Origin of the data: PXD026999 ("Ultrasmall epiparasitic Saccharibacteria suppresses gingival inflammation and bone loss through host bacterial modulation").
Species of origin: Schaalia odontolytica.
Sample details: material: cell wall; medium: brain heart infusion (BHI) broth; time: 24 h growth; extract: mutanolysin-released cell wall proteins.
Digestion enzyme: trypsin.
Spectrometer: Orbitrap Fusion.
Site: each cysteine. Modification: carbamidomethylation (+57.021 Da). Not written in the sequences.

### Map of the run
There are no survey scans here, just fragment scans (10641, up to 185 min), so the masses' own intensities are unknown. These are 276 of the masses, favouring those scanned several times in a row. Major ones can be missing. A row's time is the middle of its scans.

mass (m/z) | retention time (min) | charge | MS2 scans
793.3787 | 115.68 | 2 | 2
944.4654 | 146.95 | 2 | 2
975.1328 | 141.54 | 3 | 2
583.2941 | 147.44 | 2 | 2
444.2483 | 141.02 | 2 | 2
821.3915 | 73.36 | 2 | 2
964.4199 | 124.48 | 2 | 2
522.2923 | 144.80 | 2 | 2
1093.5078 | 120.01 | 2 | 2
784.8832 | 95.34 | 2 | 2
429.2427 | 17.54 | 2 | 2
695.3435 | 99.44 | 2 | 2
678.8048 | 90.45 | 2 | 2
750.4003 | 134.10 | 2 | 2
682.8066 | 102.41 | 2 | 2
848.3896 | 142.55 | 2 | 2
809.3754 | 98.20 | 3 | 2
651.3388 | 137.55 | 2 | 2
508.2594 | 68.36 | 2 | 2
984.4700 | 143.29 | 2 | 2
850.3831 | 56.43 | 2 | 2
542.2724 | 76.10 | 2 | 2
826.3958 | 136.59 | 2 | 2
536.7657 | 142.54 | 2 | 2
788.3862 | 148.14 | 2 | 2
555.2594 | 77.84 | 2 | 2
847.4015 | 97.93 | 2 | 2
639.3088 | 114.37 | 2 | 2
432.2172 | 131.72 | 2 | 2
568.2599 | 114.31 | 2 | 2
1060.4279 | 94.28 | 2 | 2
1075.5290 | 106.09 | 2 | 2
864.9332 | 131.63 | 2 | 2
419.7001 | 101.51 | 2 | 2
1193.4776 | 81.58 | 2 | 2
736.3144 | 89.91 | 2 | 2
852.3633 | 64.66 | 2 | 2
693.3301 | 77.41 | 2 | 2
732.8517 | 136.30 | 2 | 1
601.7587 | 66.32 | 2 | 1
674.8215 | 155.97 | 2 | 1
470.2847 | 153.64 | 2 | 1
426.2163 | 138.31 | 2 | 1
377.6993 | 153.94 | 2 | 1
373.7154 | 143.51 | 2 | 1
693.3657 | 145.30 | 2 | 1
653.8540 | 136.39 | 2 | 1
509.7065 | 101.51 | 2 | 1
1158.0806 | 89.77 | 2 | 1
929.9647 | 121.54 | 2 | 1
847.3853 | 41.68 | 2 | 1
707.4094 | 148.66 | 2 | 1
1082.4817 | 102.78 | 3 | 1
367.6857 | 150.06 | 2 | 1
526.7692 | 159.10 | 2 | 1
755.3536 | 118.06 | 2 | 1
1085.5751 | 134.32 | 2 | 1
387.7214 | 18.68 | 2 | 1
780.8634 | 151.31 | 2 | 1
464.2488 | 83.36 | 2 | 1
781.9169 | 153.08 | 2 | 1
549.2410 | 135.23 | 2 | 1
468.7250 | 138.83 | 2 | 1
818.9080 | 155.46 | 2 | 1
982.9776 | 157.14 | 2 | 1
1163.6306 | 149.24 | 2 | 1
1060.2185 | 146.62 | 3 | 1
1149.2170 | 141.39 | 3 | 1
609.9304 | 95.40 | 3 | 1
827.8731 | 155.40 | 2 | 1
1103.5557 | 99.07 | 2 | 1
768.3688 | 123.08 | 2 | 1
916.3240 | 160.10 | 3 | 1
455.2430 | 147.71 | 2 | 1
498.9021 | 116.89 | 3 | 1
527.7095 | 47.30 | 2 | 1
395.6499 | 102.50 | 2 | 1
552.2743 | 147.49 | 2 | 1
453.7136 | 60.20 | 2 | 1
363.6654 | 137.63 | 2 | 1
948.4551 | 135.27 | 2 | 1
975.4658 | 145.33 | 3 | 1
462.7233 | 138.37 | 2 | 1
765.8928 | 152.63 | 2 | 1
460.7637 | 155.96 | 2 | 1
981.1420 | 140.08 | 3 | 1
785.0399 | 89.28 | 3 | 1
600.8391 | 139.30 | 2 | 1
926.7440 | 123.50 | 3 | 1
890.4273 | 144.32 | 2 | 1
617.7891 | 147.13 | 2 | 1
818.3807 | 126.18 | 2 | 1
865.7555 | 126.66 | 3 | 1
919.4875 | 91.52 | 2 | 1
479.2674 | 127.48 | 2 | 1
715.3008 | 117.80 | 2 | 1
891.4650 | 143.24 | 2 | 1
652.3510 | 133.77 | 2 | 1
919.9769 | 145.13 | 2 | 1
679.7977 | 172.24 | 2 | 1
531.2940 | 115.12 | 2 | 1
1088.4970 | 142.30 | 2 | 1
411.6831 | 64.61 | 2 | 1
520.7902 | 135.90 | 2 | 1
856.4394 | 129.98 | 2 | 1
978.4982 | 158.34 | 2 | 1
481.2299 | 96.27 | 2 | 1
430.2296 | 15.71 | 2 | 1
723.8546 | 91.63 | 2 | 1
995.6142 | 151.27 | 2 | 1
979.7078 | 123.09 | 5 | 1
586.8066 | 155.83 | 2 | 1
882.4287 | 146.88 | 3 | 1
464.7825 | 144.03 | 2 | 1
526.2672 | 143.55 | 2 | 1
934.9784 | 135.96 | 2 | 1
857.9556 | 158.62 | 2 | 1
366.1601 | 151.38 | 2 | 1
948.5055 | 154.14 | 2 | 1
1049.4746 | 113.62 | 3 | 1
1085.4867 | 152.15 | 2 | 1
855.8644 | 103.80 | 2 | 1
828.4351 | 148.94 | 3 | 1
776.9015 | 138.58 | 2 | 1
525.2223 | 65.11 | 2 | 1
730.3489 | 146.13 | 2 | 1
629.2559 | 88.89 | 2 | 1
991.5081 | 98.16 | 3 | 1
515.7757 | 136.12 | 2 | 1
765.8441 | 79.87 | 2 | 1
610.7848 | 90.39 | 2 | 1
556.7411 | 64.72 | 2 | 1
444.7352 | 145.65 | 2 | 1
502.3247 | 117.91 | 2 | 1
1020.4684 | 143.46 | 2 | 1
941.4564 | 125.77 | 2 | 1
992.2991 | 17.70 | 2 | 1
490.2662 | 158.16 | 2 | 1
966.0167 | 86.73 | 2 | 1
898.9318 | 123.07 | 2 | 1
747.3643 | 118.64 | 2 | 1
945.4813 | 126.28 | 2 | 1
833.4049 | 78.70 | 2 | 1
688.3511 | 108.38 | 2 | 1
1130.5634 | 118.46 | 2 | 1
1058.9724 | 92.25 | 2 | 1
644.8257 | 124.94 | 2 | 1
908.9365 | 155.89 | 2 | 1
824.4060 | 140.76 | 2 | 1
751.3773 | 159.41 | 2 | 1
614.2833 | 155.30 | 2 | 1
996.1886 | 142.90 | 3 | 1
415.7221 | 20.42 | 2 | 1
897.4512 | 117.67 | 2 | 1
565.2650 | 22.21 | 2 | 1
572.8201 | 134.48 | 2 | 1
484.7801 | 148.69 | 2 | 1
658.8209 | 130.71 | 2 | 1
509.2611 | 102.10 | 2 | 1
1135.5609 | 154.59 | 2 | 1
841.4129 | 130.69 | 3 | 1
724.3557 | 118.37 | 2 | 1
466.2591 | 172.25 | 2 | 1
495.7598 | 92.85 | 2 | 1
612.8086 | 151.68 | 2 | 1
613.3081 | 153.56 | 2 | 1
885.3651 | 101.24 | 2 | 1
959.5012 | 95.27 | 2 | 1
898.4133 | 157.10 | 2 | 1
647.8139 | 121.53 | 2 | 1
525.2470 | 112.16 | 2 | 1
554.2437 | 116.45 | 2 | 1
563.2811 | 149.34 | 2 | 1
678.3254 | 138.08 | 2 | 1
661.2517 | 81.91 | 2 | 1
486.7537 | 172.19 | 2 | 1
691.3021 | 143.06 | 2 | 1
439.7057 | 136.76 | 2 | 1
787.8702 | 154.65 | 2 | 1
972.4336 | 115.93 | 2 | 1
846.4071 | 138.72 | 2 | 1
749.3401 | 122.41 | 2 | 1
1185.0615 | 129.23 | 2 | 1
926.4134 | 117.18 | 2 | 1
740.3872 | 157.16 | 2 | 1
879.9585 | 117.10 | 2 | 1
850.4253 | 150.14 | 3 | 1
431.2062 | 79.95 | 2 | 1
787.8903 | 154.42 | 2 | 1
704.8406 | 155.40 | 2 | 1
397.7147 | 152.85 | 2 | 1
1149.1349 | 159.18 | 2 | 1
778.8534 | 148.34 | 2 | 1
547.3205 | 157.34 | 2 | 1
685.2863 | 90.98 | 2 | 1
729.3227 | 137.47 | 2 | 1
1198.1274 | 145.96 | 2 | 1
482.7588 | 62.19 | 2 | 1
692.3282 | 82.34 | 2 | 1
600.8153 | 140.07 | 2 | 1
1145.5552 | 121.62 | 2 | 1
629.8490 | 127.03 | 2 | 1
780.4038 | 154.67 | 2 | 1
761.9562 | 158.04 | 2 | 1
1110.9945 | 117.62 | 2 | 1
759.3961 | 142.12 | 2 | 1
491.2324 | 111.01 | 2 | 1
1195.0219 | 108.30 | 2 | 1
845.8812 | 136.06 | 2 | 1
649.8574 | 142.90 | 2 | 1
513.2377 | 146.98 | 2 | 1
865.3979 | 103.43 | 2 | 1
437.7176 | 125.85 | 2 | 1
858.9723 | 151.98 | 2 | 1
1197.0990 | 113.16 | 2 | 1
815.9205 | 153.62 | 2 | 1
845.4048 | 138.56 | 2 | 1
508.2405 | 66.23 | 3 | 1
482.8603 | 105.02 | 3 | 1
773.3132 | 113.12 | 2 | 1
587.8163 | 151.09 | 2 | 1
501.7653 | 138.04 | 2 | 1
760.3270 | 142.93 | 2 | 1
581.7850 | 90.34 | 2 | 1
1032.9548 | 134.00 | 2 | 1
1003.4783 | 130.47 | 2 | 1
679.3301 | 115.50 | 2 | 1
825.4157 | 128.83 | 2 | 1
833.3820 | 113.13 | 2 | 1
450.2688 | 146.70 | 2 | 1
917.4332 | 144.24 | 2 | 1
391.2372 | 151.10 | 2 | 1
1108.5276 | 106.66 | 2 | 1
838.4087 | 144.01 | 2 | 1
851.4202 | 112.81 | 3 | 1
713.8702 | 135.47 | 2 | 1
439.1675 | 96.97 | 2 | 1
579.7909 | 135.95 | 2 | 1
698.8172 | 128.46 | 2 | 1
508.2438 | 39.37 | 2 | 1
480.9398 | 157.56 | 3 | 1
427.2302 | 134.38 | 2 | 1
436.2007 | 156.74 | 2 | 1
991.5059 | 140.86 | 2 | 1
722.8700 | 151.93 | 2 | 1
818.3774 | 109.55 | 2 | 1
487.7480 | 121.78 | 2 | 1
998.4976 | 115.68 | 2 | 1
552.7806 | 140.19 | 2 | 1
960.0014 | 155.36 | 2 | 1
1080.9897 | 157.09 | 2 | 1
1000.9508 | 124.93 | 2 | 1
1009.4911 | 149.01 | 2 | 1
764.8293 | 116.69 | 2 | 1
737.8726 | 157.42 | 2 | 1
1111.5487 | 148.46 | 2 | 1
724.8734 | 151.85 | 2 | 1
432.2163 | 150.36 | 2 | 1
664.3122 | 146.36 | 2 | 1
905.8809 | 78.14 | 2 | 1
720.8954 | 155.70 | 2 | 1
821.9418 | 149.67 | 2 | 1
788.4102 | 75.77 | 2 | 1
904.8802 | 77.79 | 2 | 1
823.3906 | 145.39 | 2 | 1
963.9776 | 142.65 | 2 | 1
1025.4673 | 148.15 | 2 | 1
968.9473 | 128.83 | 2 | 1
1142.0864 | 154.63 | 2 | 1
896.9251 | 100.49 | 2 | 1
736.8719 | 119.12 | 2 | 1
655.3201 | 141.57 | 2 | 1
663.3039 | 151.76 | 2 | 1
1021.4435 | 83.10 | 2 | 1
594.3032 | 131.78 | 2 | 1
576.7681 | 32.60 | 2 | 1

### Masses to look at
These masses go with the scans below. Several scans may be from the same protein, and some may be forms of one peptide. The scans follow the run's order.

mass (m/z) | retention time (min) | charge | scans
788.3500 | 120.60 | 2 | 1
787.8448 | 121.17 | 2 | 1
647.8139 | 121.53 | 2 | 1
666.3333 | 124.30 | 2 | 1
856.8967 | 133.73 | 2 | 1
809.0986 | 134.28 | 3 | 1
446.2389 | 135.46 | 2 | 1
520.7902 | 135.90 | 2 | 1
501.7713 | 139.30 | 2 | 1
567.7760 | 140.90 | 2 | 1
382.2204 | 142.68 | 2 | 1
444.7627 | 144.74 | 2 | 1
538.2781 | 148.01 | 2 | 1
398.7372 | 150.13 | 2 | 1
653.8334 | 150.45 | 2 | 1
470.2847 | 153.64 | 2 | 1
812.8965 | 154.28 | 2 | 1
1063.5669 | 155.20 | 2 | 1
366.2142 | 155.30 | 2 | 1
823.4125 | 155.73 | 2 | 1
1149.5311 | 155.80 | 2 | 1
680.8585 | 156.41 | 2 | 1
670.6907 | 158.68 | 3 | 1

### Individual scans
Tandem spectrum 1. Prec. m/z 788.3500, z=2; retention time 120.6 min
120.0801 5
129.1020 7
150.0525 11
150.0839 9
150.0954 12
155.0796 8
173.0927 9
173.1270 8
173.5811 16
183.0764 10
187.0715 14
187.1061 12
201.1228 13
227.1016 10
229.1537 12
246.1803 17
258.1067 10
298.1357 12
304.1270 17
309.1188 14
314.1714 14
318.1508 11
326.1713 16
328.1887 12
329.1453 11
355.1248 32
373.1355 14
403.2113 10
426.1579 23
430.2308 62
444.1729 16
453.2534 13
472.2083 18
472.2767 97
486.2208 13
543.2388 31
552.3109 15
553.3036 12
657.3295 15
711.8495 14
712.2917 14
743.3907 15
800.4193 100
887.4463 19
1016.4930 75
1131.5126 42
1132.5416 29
Likeliest peptide: EAGDADSEGGVDPEVK selected as M+1 (0.99)
Source protein: AAA family ATPase (APY09_09015, A0A0V8RRP3)
Fragment matches:
y8: 800.4193
y4: 472.2767
y10: 1016.4930
y11: 1131.5126
b4-H2O: 355.1248
b5-H2O: 426.1579
y2: 246.1803
internal PEV: 326.1713
b5: 444.1729
y7: 743.3907
internal DA: 187.0715
b4: 373.1355
y2-NH3: 229.1537
internal GGVD: 329.1453
b3: 258.1067
internal PE: 227.1016
b2-H2O: 183.0764
a2: 173.0927
y1-H2O: 129.1020

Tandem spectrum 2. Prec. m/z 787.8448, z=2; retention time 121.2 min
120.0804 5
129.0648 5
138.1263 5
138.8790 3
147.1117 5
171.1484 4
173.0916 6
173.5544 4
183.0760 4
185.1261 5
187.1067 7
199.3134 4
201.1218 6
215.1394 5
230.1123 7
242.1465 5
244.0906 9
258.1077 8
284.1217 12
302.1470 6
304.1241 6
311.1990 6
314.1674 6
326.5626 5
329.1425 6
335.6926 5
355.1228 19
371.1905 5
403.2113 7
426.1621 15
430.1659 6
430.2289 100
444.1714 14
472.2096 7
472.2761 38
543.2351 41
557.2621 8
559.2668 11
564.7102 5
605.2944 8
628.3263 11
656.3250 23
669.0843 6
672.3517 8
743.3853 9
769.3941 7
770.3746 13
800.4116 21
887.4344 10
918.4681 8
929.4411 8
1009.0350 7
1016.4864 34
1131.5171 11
Likeliest peptide: EAGDADSEGGVDPEVK (0.99)
Source protein: AAA family ATPase (APY09_09015, A0A0V8RRP3)
Fragment matches:
y4: 472.2761
y10: 1016.4864
y8: 800.4116
b4-H2O: 355.1228
b5-H2O: 426.1621
b5: 444.1714
y11: 1131.5171
internal AGD: 244.0906
y7: 743.3853
b3: 258.1077
y11-H2O++: 557.2621
a3: 230.1123
a2: 173.0916
internal GGVD: 329.1425
y1: 147.1117
b2-H2O: 183.0760

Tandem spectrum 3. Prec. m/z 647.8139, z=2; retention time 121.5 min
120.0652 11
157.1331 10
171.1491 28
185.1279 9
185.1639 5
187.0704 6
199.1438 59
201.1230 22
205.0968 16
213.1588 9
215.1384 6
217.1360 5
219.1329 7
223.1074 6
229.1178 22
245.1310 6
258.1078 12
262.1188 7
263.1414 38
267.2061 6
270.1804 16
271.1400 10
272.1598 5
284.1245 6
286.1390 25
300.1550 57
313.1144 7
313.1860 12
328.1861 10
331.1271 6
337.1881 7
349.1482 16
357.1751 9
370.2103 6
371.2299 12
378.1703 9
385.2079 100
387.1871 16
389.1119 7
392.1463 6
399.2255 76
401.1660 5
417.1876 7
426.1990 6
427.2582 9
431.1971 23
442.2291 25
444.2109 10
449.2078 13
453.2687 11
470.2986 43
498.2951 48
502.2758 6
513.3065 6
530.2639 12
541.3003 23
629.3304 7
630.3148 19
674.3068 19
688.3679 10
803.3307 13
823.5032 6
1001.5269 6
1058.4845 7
Likeliest peptide: AIQEVFEDGSVT (0.90)
Source protein: Ribose-phosphate pyrophosphokinase (prs, A0A0V8RSJ5)
Fragment matches:
b4: 442.2291
b5: 541.3003
y2-H2O: 201.1230
b3: 313.1860
y1: 120.0652
b6: 688.3679
a2: 157.1331
b2: 185.1279
y2: 219.1329
b10-H2O: 1058.4845

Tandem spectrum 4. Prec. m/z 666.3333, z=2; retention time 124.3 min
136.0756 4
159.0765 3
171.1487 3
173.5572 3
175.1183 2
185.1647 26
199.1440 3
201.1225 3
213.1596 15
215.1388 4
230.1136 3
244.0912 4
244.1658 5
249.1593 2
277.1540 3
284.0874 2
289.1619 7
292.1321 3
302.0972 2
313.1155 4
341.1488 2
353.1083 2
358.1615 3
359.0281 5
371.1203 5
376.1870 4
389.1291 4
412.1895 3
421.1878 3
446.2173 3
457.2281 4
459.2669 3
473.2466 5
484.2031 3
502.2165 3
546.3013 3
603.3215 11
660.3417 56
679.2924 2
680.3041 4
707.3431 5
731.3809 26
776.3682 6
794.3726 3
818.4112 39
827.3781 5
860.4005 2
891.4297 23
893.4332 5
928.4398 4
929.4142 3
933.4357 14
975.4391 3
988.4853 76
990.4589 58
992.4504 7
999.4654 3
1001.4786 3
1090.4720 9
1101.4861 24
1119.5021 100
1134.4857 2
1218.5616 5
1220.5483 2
Likeliest peptide: IVEGDSAGGSAVGGR (0.99)
Source protein: DNA gyrase subunit B (gyrB_1, A0A6N2RUV7)
Fragment matches:
y13: 1119.5021
y12: 990.4589
y8: 660.3417
y10: 818.4112
a2: 185.1647
y9: 731.3809
y13-H2O: 1101.4861
b2: 213.1596
y11: 933.4357
y7: 603.3215
y3: 289.1619
y14: 1218.5616
internal EGDS: 389.1291
internal SA: 159.0765
y5: 459.2669
y6: 546.3013
internal EGD: 302.0972
internal EGD-H2O: 284.0874
y1: 175.1183

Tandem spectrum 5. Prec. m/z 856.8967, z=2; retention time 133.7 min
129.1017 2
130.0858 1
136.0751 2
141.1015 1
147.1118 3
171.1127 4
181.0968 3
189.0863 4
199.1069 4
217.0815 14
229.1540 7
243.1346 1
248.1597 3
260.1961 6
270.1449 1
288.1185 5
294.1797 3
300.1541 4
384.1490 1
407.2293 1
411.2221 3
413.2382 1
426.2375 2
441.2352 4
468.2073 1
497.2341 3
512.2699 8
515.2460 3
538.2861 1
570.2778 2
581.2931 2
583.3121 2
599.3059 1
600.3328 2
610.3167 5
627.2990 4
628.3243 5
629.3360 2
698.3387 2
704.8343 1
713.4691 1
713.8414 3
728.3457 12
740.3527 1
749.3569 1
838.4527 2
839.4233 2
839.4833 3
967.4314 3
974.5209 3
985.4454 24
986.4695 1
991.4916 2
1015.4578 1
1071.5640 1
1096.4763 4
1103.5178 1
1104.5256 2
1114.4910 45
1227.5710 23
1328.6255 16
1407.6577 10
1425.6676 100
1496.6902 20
Likeliest peptide: SEAPTLEEQTDTYTK (0.99)
Source protein: Phosphoenolpyruvate-protein phosphotransferase (APY09_04905, A0A0V8RS65)
Fragment matches:
y12: 1425.6676
y9: 1114.4910
b9: 985.4454
y10: 1227.5710
y13: 1496.6902
y11: 1328.6255
b2: 217.0815
b7: 728.3457
y12-H2O: 1407.6577
y4: 512.2699
b3: 288.1185
y9-H2O: 1096.4763
internal PTLE: 441.2352
internal PT: 199.1069
a2: 189.0863
y5: 627.2990
internal PT-CO: 171.1127
y1: 147.1118
y2: 248.1597
b9-H2O: 967.4314
internal PT-H2O: 181.0968
y3: 411.2221
internal PTLEE: 570.2778
b6-H2O: 581.2931
y1-H2O: 129.1017
internal PTLEEQ: 698.3387
Imm-Y: 136.0751
y13-NH3++: 740.3527
y12-NH3++: 704.8343
internal APT: 270.1449
b6: 599.3059
b5-H2O: 468.2073
y1-NH3: 130.0858
internal LE: 243.1346

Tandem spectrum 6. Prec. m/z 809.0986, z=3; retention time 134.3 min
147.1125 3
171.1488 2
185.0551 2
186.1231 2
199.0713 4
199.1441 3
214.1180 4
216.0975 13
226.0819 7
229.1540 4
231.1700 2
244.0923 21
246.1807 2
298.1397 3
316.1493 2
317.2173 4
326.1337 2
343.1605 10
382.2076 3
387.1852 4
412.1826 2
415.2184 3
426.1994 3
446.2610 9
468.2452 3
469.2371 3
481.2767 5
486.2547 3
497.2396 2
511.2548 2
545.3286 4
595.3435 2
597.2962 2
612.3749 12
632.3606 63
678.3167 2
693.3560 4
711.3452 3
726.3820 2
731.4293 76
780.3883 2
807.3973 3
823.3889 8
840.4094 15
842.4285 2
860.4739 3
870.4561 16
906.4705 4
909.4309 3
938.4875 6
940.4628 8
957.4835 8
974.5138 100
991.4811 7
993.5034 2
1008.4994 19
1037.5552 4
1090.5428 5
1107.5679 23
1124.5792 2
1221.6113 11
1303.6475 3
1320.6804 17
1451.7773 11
Likeliest peptide: no reliable match

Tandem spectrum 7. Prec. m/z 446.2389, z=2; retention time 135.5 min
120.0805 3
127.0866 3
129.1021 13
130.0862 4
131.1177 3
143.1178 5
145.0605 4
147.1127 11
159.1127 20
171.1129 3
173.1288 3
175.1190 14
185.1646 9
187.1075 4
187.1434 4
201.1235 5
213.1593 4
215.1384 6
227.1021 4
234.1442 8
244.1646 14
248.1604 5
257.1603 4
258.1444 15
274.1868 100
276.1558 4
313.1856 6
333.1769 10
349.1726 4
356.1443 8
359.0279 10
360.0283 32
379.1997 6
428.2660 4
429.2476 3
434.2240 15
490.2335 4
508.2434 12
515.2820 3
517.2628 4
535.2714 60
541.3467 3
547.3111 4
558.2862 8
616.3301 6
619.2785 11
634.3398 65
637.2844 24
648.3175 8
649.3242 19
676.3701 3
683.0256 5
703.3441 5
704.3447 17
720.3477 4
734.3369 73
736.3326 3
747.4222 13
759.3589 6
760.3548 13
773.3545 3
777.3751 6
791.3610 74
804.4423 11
Likeliest peptide: SGLVTTGEK (0.90)
Source protein: Ribose-phosphate pyrophosphokinase (prs, A0A0V8RSJ5)
Fragment matches:
y6: 634.3398
y5: 535.2714
y4: 434.2240
b3: 258.1444
y7: 747.4222
y1-H2O: 129.1021
y8: 804.4423
y1: 147.1127
y3: 333.1769
b7: 616.3301
y1-NH3: 130.0862
b2: 145.0605
y5-H2O: 517.2628
y2: 276.1558

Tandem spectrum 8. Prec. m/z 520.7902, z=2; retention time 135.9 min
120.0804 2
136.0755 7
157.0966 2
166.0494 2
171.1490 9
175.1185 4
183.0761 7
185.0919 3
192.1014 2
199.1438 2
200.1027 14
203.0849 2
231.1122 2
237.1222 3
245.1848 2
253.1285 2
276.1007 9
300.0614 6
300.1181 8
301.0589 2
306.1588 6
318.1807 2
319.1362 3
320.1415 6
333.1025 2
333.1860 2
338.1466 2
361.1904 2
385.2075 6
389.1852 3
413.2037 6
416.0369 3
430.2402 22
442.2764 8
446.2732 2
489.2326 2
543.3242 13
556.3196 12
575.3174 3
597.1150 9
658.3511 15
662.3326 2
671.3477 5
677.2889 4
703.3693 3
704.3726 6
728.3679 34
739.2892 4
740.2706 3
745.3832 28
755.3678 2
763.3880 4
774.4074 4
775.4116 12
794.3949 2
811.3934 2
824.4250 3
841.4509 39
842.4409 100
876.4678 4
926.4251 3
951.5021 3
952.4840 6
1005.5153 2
Likeliest peptide: VVPSDIPASR (0.99)
Source protein: Phenylalanine--tRNA ligase beta subunit (pheT, A0A0V8RT70)
Fragment matches:
y8: 842.4409
y7: 745.3832
y4: 430.2402
y6: 658.3511
y5: 543.3242
a2: 171.1490
internal PSD: 300.1181
y8-NH3++: 413.2037
y1: 175.1185
y8-H2O: 824.4250
internal PS: 185.0919
y3: 333.1860
b2: 199.1438
internal PS-CO: 157.0966

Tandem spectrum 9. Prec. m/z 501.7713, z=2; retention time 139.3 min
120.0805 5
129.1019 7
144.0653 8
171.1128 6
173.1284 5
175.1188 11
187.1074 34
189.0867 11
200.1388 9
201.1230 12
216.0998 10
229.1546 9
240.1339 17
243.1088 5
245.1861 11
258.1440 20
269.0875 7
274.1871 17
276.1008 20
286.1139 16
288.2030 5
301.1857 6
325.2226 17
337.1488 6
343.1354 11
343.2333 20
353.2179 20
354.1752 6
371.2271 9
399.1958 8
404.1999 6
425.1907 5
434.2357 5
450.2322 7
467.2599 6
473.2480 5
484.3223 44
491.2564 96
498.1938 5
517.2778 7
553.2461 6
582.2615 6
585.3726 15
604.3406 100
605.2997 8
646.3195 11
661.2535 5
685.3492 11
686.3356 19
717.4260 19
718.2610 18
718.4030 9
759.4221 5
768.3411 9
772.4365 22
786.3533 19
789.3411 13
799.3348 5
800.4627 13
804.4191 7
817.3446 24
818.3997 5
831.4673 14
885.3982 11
Likeliest peptide: GNNLIGTTGR (0.95)
Source protein: Adenylosuccinate synthetase (purA, A0A0V8RZK1)
Fragment matches:
y6: 604.3406
y5: 491.2564
y7: 717.4260
b3: 286.1139
y8: 831.4673
y1: 175.1188
b4: 399.1958
b3-NH3: 269.0875
y4: 434.2357
y5-H2O: 473.2480

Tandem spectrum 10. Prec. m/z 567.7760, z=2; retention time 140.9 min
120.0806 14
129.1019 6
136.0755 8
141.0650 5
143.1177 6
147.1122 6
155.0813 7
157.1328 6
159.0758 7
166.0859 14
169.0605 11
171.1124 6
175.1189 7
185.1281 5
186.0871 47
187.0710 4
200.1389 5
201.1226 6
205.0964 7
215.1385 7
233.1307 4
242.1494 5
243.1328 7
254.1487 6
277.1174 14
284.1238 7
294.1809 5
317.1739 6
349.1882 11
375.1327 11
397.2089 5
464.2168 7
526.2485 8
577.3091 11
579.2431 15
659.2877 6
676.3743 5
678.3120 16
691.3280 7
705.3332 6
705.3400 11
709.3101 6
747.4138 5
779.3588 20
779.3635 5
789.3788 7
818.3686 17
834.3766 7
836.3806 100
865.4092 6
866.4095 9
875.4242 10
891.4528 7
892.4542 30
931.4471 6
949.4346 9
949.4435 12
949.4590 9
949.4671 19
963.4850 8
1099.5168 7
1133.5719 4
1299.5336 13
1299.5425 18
Likeliest peptide: ANIGTVDDAMK (0.99)
Source protein: Phosphoenolpyruvate-protein phosphotransferase (APY09_04905, A0A0V8RS65)
Fragment matches:
y8: 836.3806
b2: 186.0871
y7: 779.3588
y9: 949.4671
y8-H2O: 818.3686
y6: 678.3120
y5: 579.2431
y3: 349.1882
b2-NH3: 169.0605
y4: 464.2168
y1-H2O: 129.1019
y9-H2O: 931.4471
y1: 147.1122

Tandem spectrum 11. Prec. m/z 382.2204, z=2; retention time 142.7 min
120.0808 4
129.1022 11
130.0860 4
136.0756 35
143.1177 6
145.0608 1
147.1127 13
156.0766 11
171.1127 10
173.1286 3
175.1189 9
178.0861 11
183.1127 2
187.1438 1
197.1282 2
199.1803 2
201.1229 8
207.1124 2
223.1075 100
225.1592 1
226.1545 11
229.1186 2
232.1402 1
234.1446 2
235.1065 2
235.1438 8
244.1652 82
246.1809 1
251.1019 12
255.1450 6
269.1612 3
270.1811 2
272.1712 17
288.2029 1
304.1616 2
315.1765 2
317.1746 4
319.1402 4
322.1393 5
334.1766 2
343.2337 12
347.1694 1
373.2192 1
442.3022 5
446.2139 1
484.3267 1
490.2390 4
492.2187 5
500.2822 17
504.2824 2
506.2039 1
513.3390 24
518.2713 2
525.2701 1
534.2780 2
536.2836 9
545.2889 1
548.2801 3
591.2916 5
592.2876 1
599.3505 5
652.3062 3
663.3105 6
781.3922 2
Likeliest peptide: SYAVVPK (0.98)
Source protein: Protein-export membrane protein SecF (secF, A0A857A6G0)
Fragment matches:
a2: 223.1075
y2: 244.1652
Imm-Y: 136.0756
y5: 513.3390
y1: 147.1127
b2: 251.1019
y3: 343.2337
y2-H2O: 226.1545
y1-H2O: 129.1022
internal AV: 171.1127
internal AV-CO: 143.1177
b3: 322.1393
y4: 442.3022
y1-NH3: 130.0860
internal YA: 235.1065
internal YAV: 334.1766
internal AVV: 270.1811
internal YA-CO: 207.1124
internal VP: 197.1282
p-H2O++: 373.2192

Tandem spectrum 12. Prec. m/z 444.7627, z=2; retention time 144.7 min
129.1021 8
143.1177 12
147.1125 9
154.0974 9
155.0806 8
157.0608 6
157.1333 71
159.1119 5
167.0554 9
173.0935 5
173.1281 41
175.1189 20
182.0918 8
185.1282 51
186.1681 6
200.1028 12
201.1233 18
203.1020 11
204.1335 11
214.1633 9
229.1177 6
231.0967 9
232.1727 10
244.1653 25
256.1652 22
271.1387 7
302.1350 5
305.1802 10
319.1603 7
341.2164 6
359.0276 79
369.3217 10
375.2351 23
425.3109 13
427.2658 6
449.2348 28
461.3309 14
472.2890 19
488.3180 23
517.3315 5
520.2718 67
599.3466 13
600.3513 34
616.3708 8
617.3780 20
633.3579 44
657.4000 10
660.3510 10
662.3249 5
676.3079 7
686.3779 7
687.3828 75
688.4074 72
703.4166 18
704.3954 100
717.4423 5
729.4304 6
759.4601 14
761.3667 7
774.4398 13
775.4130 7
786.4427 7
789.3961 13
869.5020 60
Likeliest peptide: ALALAGSTGK (0.95)
Source protein: Phosphoenolpyruvate-protein phosphotransferase (APY09_04905, A0A0V8RS65)
Fragment matches:
y8: 704.3954
a2: 157.1333
y6: 520.2718
b2: 185.1282
y7: 633.3579
y5: 449.2348
b3: 256.1652
y2: 204.1335
y3: 305.1802
y1: 147.1125
y1-H2O: 129.1021
y8-H2O: 686.3779

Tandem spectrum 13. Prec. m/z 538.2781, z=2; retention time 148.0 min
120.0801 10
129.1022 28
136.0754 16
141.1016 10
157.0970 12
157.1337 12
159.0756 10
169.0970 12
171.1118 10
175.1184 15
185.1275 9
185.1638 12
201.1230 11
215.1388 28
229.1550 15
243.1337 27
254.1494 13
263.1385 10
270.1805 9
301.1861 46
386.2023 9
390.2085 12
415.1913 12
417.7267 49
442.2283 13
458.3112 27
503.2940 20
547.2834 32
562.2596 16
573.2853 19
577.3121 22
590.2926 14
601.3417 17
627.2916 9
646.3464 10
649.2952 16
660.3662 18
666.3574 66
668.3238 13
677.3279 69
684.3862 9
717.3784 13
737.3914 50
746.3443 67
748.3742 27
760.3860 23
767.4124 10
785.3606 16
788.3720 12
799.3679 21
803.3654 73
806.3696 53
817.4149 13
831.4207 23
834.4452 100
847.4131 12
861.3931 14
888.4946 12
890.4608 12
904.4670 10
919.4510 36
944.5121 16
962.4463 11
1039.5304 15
Likeliest peptide: GVLESASMPGK (0.99)
Source protein: DNA gyrase subunit B (gyrB_1, A0A6N2RUV7)
Fragment matches:
y7: 677.3279
y8: 806.3696
y3: 301.1861
y9: 919.4510
a2: 129.1022
y6: 590.2926
b2: 157.0970
b3: 270.1805

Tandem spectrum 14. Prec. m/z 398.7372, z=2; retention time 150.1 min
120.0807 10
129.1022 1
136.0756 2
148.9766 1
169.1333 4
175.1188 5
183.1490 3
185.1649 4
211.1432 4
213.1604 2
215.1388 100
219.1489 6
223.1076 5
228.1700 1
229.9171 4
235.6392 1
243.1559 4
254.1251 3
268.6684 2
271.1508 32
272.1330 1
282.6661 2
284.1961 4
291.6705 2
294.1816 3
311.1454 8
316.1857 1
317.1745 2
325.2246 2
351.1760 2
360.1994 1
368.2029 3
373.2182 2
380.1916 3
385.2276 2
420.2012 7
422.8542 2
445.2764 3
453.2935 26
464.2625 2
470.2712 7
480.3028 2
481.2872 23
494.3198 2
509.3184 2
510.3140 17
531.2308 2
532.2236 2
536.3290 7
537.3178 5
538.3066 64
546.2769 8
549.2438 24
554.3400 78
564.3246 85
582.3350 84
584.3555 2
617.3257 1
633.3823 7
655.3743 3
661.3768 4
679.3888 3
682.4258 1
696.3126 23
Likeliest peptide: unidentified

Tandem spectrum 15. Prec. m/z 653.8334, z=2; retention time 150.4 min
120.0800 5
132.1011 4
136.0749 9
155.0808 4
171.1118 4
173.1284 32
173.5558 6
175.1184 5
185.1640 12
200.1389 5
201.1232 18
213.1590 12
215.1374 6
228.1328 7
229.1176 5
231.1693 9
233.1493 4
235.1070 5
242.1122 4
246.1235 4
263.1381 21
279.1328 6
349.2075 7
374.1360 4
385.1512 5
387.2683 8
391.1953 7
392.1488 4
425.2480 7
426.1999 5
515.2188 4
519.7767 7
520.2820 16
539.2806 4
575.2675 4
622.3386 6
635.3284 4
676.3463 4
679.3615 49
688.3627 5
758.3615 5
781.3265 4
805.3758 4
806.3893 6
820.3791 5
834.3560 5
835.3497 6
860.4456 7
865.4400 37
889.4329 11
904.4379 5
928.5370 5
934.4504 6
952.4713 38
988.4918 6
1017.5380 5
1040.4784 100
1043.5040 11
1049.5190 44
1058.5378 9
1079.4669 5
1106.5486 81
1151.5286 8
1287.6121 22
Likeliest peptide: SIGPSWGSSVTTK (0.99)
Source protein: Protein-export membrane protein SecF (secF, A0A857A6G0)
Fragment matches:
y11: 1106.5486
y7: 679.3615
y10: 1049.5190
y9: 952.4713
y8: 865.4400
a2: 173.1284
b2: 201.1232
y3: 349.2075
y6: 622.3386
internal GP: 155.0808
internal GPS: 242.1122
internal IG: 171.1118

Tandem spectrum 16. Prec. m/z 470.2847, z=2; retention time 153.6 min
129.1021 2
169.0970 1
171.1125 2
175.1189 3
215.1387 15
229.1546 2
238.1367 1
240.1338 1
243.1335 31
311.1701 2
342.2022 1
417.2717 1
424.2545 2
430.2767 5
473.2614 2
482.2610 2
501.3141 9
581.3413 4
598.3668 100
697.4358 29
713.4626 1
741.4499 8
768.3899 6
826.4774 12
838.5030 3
Likeliest peptide: IEVPAAALR (0.99)
Source protein: Phosphoenolpyruvate-protein phosphotransferase (APY09_04905, A0A0V8RS65)
Fragment matches:
y6: 598.3668
b2: 243.1335
y7: 697.4358
a2: 215.1387
y8: 826.4774
y5: 501.3141
y4: 430.2767
y6-NH3: 581.3413
y1: 175.1189
internal PAAA: 311.1701
internal PAAAL: 424.2545
b3: 342.2022
internal PA: 169.0970
internal PAA: 240.1338

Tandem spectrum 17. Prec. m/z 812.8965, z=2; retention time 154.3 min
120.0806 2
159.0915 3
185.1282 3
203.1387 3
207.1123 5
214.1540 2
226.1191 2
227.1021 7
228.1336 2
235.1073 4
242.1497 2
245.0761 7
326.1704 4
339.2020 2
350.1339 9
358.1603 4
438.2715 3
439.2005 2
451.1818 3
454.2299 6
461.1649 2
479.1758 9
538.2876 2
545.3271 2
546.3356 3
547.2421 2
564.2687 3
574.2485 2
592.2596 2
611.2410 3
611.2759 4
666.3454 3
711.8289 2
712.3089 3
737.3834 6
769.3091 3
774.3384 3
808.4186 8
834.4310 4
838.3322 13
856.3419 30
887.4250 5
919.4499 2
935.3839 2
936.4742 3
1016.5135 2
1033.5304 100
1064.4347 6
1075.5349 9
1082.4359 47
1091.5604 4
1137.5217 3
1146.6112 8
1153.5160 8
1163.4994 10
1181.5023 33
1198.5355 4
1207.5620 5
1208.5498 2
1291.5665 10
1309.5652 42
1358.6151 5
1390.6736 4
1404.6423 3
Likeliest peptide: SFDELPQAAQDYIK (0.99)
Source protein: Adenylosuccinate synthetase (purA, A0A0V8RZK1)
Fragment matches:
y9: 1033.5304
b4: 479.1758
b3: 350.1339
y7: 808.4186
y10: 1146.6112
y6: 737.3834
a2: 207.1123
y12: 1390.6736
internal PQAAQD: 611.2759
internal DEL: 358.1603
b2: 235.1073
a5: 564.2687
y8: 936.4742
y5: 666.3454
a4: 451.1818
internal LPQ: 339.2020
y4: 538.2876
b4-H2O: 461.1649
b5-H2O: 574.2485
Imm-F: 120.0806
b5: 592.2596
y8-NH3: 919.4499

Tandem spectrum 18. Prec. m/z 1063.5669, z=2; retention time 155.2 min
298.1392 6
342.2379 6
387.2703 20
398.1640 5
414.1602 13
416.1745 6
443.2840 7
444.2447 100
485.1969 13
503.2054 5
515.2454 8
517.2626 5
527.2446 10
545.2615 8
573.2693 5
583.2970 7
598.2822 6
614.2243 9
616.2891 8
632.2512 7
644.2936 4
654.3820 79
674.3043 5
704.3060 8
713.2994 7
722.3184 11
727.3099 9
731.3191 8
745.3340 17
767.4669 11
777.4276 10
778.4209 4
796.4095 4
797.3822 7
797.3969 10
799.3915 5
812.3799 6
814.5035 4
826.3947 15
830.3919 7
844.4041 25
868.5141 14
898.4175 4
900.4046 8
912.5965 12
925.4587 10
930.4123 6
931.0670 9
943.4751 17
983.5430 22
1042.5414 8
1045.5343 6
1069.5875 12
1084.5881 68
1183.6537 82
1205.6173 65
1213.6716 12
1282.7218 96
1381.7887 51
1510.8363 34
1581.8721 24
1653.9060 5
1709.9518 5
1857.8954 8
Likeliest peptide: LSESGAAEVVVTDTLPIPAEK (0.99)
Source protein: Ribose-phosphate pyrophosphokinase (prs, A0A0V8RSJ5)
Fragment matches:
y4: 444.2447
y12: 1282.7218
y11: 1183.6537
y6: 654.3820
y10: 1084.5881
y13: 1381.7887
y14: 1510.8363
b9: 844.4041
y15: 1581.8721
y9: 983.5430
b10: 943.4751
b8: 745.3340
b9-H2O: 826.3947
y8: 868.5141
y7: 767.4669
b6-H2O: 527.2446
b10-H2O: 925.4587
b7: 616.2891
b11: 1042.5414
b6: 545.2615
internal PAE: 298.1392
b7-H2O: 598.2822
a6: 517.2626

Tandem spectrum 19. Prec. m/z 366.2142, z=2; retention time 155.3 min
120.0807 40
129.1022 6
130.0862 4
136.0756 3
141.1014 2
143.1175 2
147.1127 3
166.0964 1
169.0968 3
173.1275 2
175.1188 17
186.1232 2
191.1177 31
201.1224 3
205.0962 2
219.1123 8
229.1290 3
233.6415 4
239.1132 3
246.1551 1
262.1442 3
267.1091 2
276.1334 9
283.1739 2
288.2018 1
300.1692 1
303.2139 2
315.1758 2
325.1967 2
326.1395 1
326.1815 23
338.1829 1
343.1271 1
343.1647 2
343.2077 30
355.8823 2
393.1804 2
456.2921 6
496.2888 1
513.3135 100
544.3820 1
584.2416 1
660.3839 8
Likeliest peptide: AFGLPAR (0.99)
Source protein: Phenylalanine--tRNA ligase beta subunit (pheT, A0A0V8RT70)
Fragment matches:
y5: 513.3135
Imm-F: 120.0807
a2: 191.1177
y3: 343.2077
y3-NH3: 326.1815
y1: 175.1188
b3: 276.1334
b2: 219.1123
y6: 660.3839
y4: 456.2921
internal PA: 169.0968
y2-NH3: 229.1290
internal PA-CO: 141.1014
internal FG: 205.0962
y3-H2O: 325.1967
y5-NH3: 496.2888
y2: 246.1551

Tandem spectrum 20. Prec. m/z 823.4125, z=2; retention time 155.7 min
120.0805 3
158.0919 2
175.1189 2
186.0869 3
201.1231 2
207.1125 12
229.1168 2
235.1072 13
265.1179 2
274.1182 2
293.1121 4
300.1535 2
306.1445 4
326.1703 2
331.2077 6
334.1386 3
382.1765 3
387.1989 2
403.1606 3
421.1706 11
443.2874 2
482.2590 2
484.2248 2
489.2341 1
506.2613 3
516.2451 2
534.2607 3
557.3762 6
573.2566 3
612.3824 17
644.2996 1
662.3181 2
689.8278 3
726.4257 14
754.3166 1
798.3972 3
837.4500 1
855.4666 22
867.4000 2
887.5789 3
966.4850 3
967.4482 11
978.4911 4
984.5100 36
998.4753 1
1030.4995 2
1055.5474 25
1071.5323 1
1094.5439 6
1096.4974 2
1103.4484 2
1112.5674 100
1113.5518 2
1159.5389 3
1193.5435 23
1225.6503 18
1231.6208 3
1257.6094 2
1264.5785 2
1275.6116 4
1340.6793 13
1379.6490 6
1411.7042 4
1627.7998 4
Likeliest peptide: SFADLGAEENPALGVR (0.99)
Source protein: Phosphoenolpyruvate-protein phosphotransferase (APY09_04905, A0A0V8RS65)
Fragment matches:
y11: 1112.5674
y9: 984.5100
y10: 1055.5474
y8: 855.4666
y12: 1225.6503
y6: 612.3824
y7: 726.4257
b2: 235.1072
y13: 1340.6793
a2: 207.1125
b4: 421.1706
y3: 331.2077
y14: 1411.7042
b3: 306.1445
Imm-F: 120.0805
b5: 534.2607
a5: 506.2613
internal FAD: 334.1386
b4-H2O: 403.1606
b5-H2O: 516.2451
y1: 175.1189
internal ADL: 300.1535
internal DL: 229.1168
b7: 662.3181
y1-NH3: 158.0919
internal DL-CO: 201.1231
b7-H2O: 644.2996
y8-H2O: 837.4500

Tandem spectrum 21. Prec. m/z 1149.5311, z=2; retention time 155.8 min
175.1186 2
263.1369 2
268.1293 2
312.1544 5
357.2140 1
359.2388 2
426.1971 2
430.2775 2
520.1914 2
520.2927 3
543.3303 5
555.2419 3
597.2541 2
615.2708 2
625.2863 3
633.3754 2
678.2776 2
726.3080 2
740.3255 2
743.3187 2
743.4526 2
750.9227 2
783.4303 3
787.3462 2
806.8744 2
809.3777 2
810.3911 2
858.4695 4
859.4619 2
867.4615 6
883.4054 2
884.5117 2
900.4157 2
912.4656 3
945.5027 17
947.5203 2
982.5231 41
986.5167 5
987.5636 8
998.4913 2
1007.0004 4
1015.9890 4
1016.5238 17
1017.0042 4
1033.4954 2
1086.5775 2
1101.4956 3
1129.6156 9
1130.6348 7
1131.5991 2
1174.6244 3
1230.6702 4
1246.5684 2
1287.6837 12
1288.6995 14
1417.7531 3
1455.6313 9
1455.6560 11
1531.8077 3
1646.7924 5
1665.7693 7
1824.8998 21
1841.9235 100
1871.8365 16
Likeliest peptide: ESSTDLPLPEQDFVDSAYER (0.60)
Source protein: AAA family ATPase (APY09_09015, A0A0V8RRP3), if the peptide is right
Fragment matches:
y12: 1455.6313
y14: 1665.7693
y5: 625.2863
y9: 1101.4956
y1: 175.1186
y10++: 615.2708
y6: 740.3255
b5: 520.1914

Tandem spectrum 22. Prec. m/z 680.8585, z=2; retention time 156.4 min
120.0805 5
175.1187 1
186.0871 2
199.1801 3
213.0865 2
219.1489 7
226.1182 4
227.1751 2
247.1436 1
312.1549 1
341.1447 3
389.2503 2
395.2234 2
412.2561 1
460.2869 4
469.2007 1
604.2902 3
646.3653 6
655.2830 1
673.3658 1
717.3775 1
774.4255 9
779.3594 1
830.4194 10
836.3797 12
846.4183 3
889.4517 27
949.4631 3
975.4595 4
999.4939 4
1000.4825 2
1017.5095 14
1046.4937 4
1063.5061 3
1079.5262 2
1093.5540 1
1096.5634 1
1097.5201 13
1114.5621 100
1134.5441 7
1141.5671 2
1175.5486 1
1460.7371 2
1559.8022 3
Against scan 10, the neutral mass is about 226.17 Da heavier. The peaks in common include scan 10's y7, y8 and y9. Shifted by that mass: scan 10's b2 to 412.2561 (b4 here).
Likeliest peptide: LLANIGTVDDAMK (0.90)
Source protein: Phosphoenolpyruvate-protein phosphotransferase (APY09_04905, A0A0V8RS65)
Fragment matches:
y8: 836.3797
y11: 1134.5441
y10: 1063.5061
y9: 949.4631
a2: 199.1801
b2: 227.1751
y7: 779.3594
b4: 412.2561
Probably co-isolated: FVPQDQWATLR, charge 2, m/z 680.85; its peaks: y1 175.1187, b2 247.1436, y3 389.2503, y4 460.2869, y5 646.3653, y6 774.4255, y7 889.4517, y8 1017.5095, y9 1114.5621

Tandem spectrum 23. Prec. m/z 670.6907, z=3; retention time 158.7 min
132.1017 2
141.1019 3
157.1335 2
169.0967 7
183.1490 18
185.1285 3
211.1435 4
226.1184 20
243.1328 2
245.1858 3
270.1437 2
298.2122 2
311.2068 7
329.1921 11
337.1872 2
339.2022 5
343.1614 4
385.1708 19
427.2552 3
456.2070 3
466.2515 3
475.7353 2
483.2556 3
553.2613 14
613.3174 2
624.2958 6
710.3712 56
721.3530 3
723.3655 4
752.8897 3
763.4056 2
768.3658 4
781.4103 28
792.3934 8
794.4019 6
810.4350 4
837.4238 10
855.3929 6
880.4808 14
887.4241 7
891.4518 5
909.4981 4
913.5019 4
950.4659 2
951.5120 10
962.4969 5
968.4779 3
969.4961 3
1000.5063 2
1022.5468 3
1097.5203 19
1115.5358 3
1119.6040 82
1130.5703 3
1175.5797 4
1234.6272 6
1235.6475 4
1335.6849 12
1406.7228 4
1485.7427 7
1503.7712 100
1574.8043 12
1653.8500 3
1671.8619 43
Likeliest peptide: GAPIPAPATDPAAVAPFHPGR (0.99)
Source protein: Phenylalanine--tRNA ligase beta subunit (pheT, A0A0V8RT70)
Fragment matches:
y15: 1503.7712
y11: 1119.6040
y6: 710.3712
y17: 1671.8619
y7: 781.4103
b3: 226.1184
internal PATD: 385.1708
internal PI-CO: 183.1490
internal PAPATD: 553.2613
y8: 880.4808
y16: 1574.8043
y13: 1335.6849
y3: 329.1921
y9: 951.5120
y15-H2O: 1485.7427
internal AP: 169.0967
a4: 311.2068
y12: 1234.6272
b10: 891.4518
b4: 339.2022
internal PI: 211.1435
y14: 1406.7228
internal AP-CO: 141.1019
y4: 466.2515
b13: 1130.5703
y17-H2O: 1653.8500
y10: 1022.5468
y5: 613.3174
internal PAPA: 337.1872
internal PAT: 270.1437

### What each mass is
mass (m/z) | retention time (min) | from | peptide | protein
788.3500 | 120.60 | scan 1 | EAGDADSEGGVDPEVK selected as M+1 | AAA family ATPase (A0A0V8RRP3)
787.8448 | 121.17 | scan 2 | EAGDADSEGGVDPEVK | AAA family ATPase (A0A0V8RRP3)
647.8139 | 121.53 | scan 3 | AIQEVFEDGSVT | prs
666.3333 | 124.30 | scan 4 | IVEGDSAGGSAVGGR | DNA gyrase subunit B (A0A6N2RUV7)
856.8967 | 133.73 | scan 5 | SEAPTLEEQTDTYTK | Phosphoenolpyruvate-protein phosphotransferase (A0A0V8RS65)
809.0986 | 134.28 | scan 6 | unassigned | -
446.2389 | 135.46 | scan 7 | SGLVTTGEK | prs
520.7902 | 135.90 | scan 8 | VVPSDIPASR | pheT
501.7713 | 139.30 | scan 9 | GNNLIGTTGR | purA
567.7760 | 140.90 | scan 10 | ANIGTVDDAMK | Phosphoenolpyruvate-protein phosphotransferase (A0A0V8RS65)
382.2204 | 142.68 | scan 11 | SYAVVPK | secF
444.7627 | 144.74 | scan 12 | ALALAGSTGK | Phosphoenolpyruvate-protein phosphotransferase (A0A0V8RS65)
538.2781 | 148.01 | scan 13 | GVLESASMPGK | DNA gyrase subunit B (A0A6N2RUV7)
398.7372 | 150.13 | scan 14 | unassigned | -
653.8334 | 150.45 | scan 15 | SIGPSWGSSVTTK | secF
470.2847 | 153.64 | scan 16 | IEVPAAALR | Phosphoenolpyruvate-protein phosphotransferase (A0A0V8RS65)
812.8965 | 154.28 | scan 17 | SFDELPQAAQDYIK | purA
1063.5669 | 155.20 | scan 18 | LSESGAAEVVVTDTLPIPAEK | prs
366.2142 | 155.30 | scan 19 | AFGLPAR | pheT
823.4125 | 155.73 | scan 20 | SFADLGAEENPALGVR | Phosphoenolpyruvate-protein phosphotransferase (A0A0V8RS65)
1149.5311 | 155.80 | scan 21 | ESSTDLPLPEQDFVDSAYER (uncertain) | AAA family ATPase (A0A0V8RRP3), if the peptide is right
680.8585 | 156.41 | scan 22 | LLANIGTVDDAMK | Phosphoenolpyruvate-protein phosphotransferase (A0A0V8RS65)
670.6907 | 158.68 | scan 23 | GAPIPAPATDPAAVAPFHPGR | pheT

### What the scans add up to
- Scans 3, 7 and 18: 3 peptides of Ribose-phosphate pyrophosphokinase (prs, A0A0V8RSJ5). These scans cover residues 2-10, 271-291 and 308-319 of its 323 residues.
- Scans 4 and 13: 2 peptides of DNA gyrase subunit B (gyrB_1, A0A6N2RUV7). These scans cover residues 432-442 and 458-472 of its 676 residues.
- Scans 5, 10, 12, 16, 20 and 22: 6 peptides of Phosphoenolpyruvate-protein phosphotransferase (APY09_04905, A0A0V8RS65). These scans cover residues 244-253, 264-276, 298-312, 336-351 and 413-421 of its 560 residues.
- Scans 8, 19 and 23: 3 peptides of Phenylalanine--tRNA ligase beta subunit (pheT, A0A0V8RT70). These scans cover residues 708-728, 756-762 and 800-809 of its 882 residues.
- Scans 9 and 17: 2 peptides of Adenylosuccinate synthetase (purA, A0A0V8RZK1). These scans cover residues 121-130 and 384-397 of its 426 residues.
- Scans 11 and 15: 2 peptides of Protein-export membrane protein SecF (secF, A0A857A6G0). These scans cover residues 17-23 and 130-142 of its 362 residues.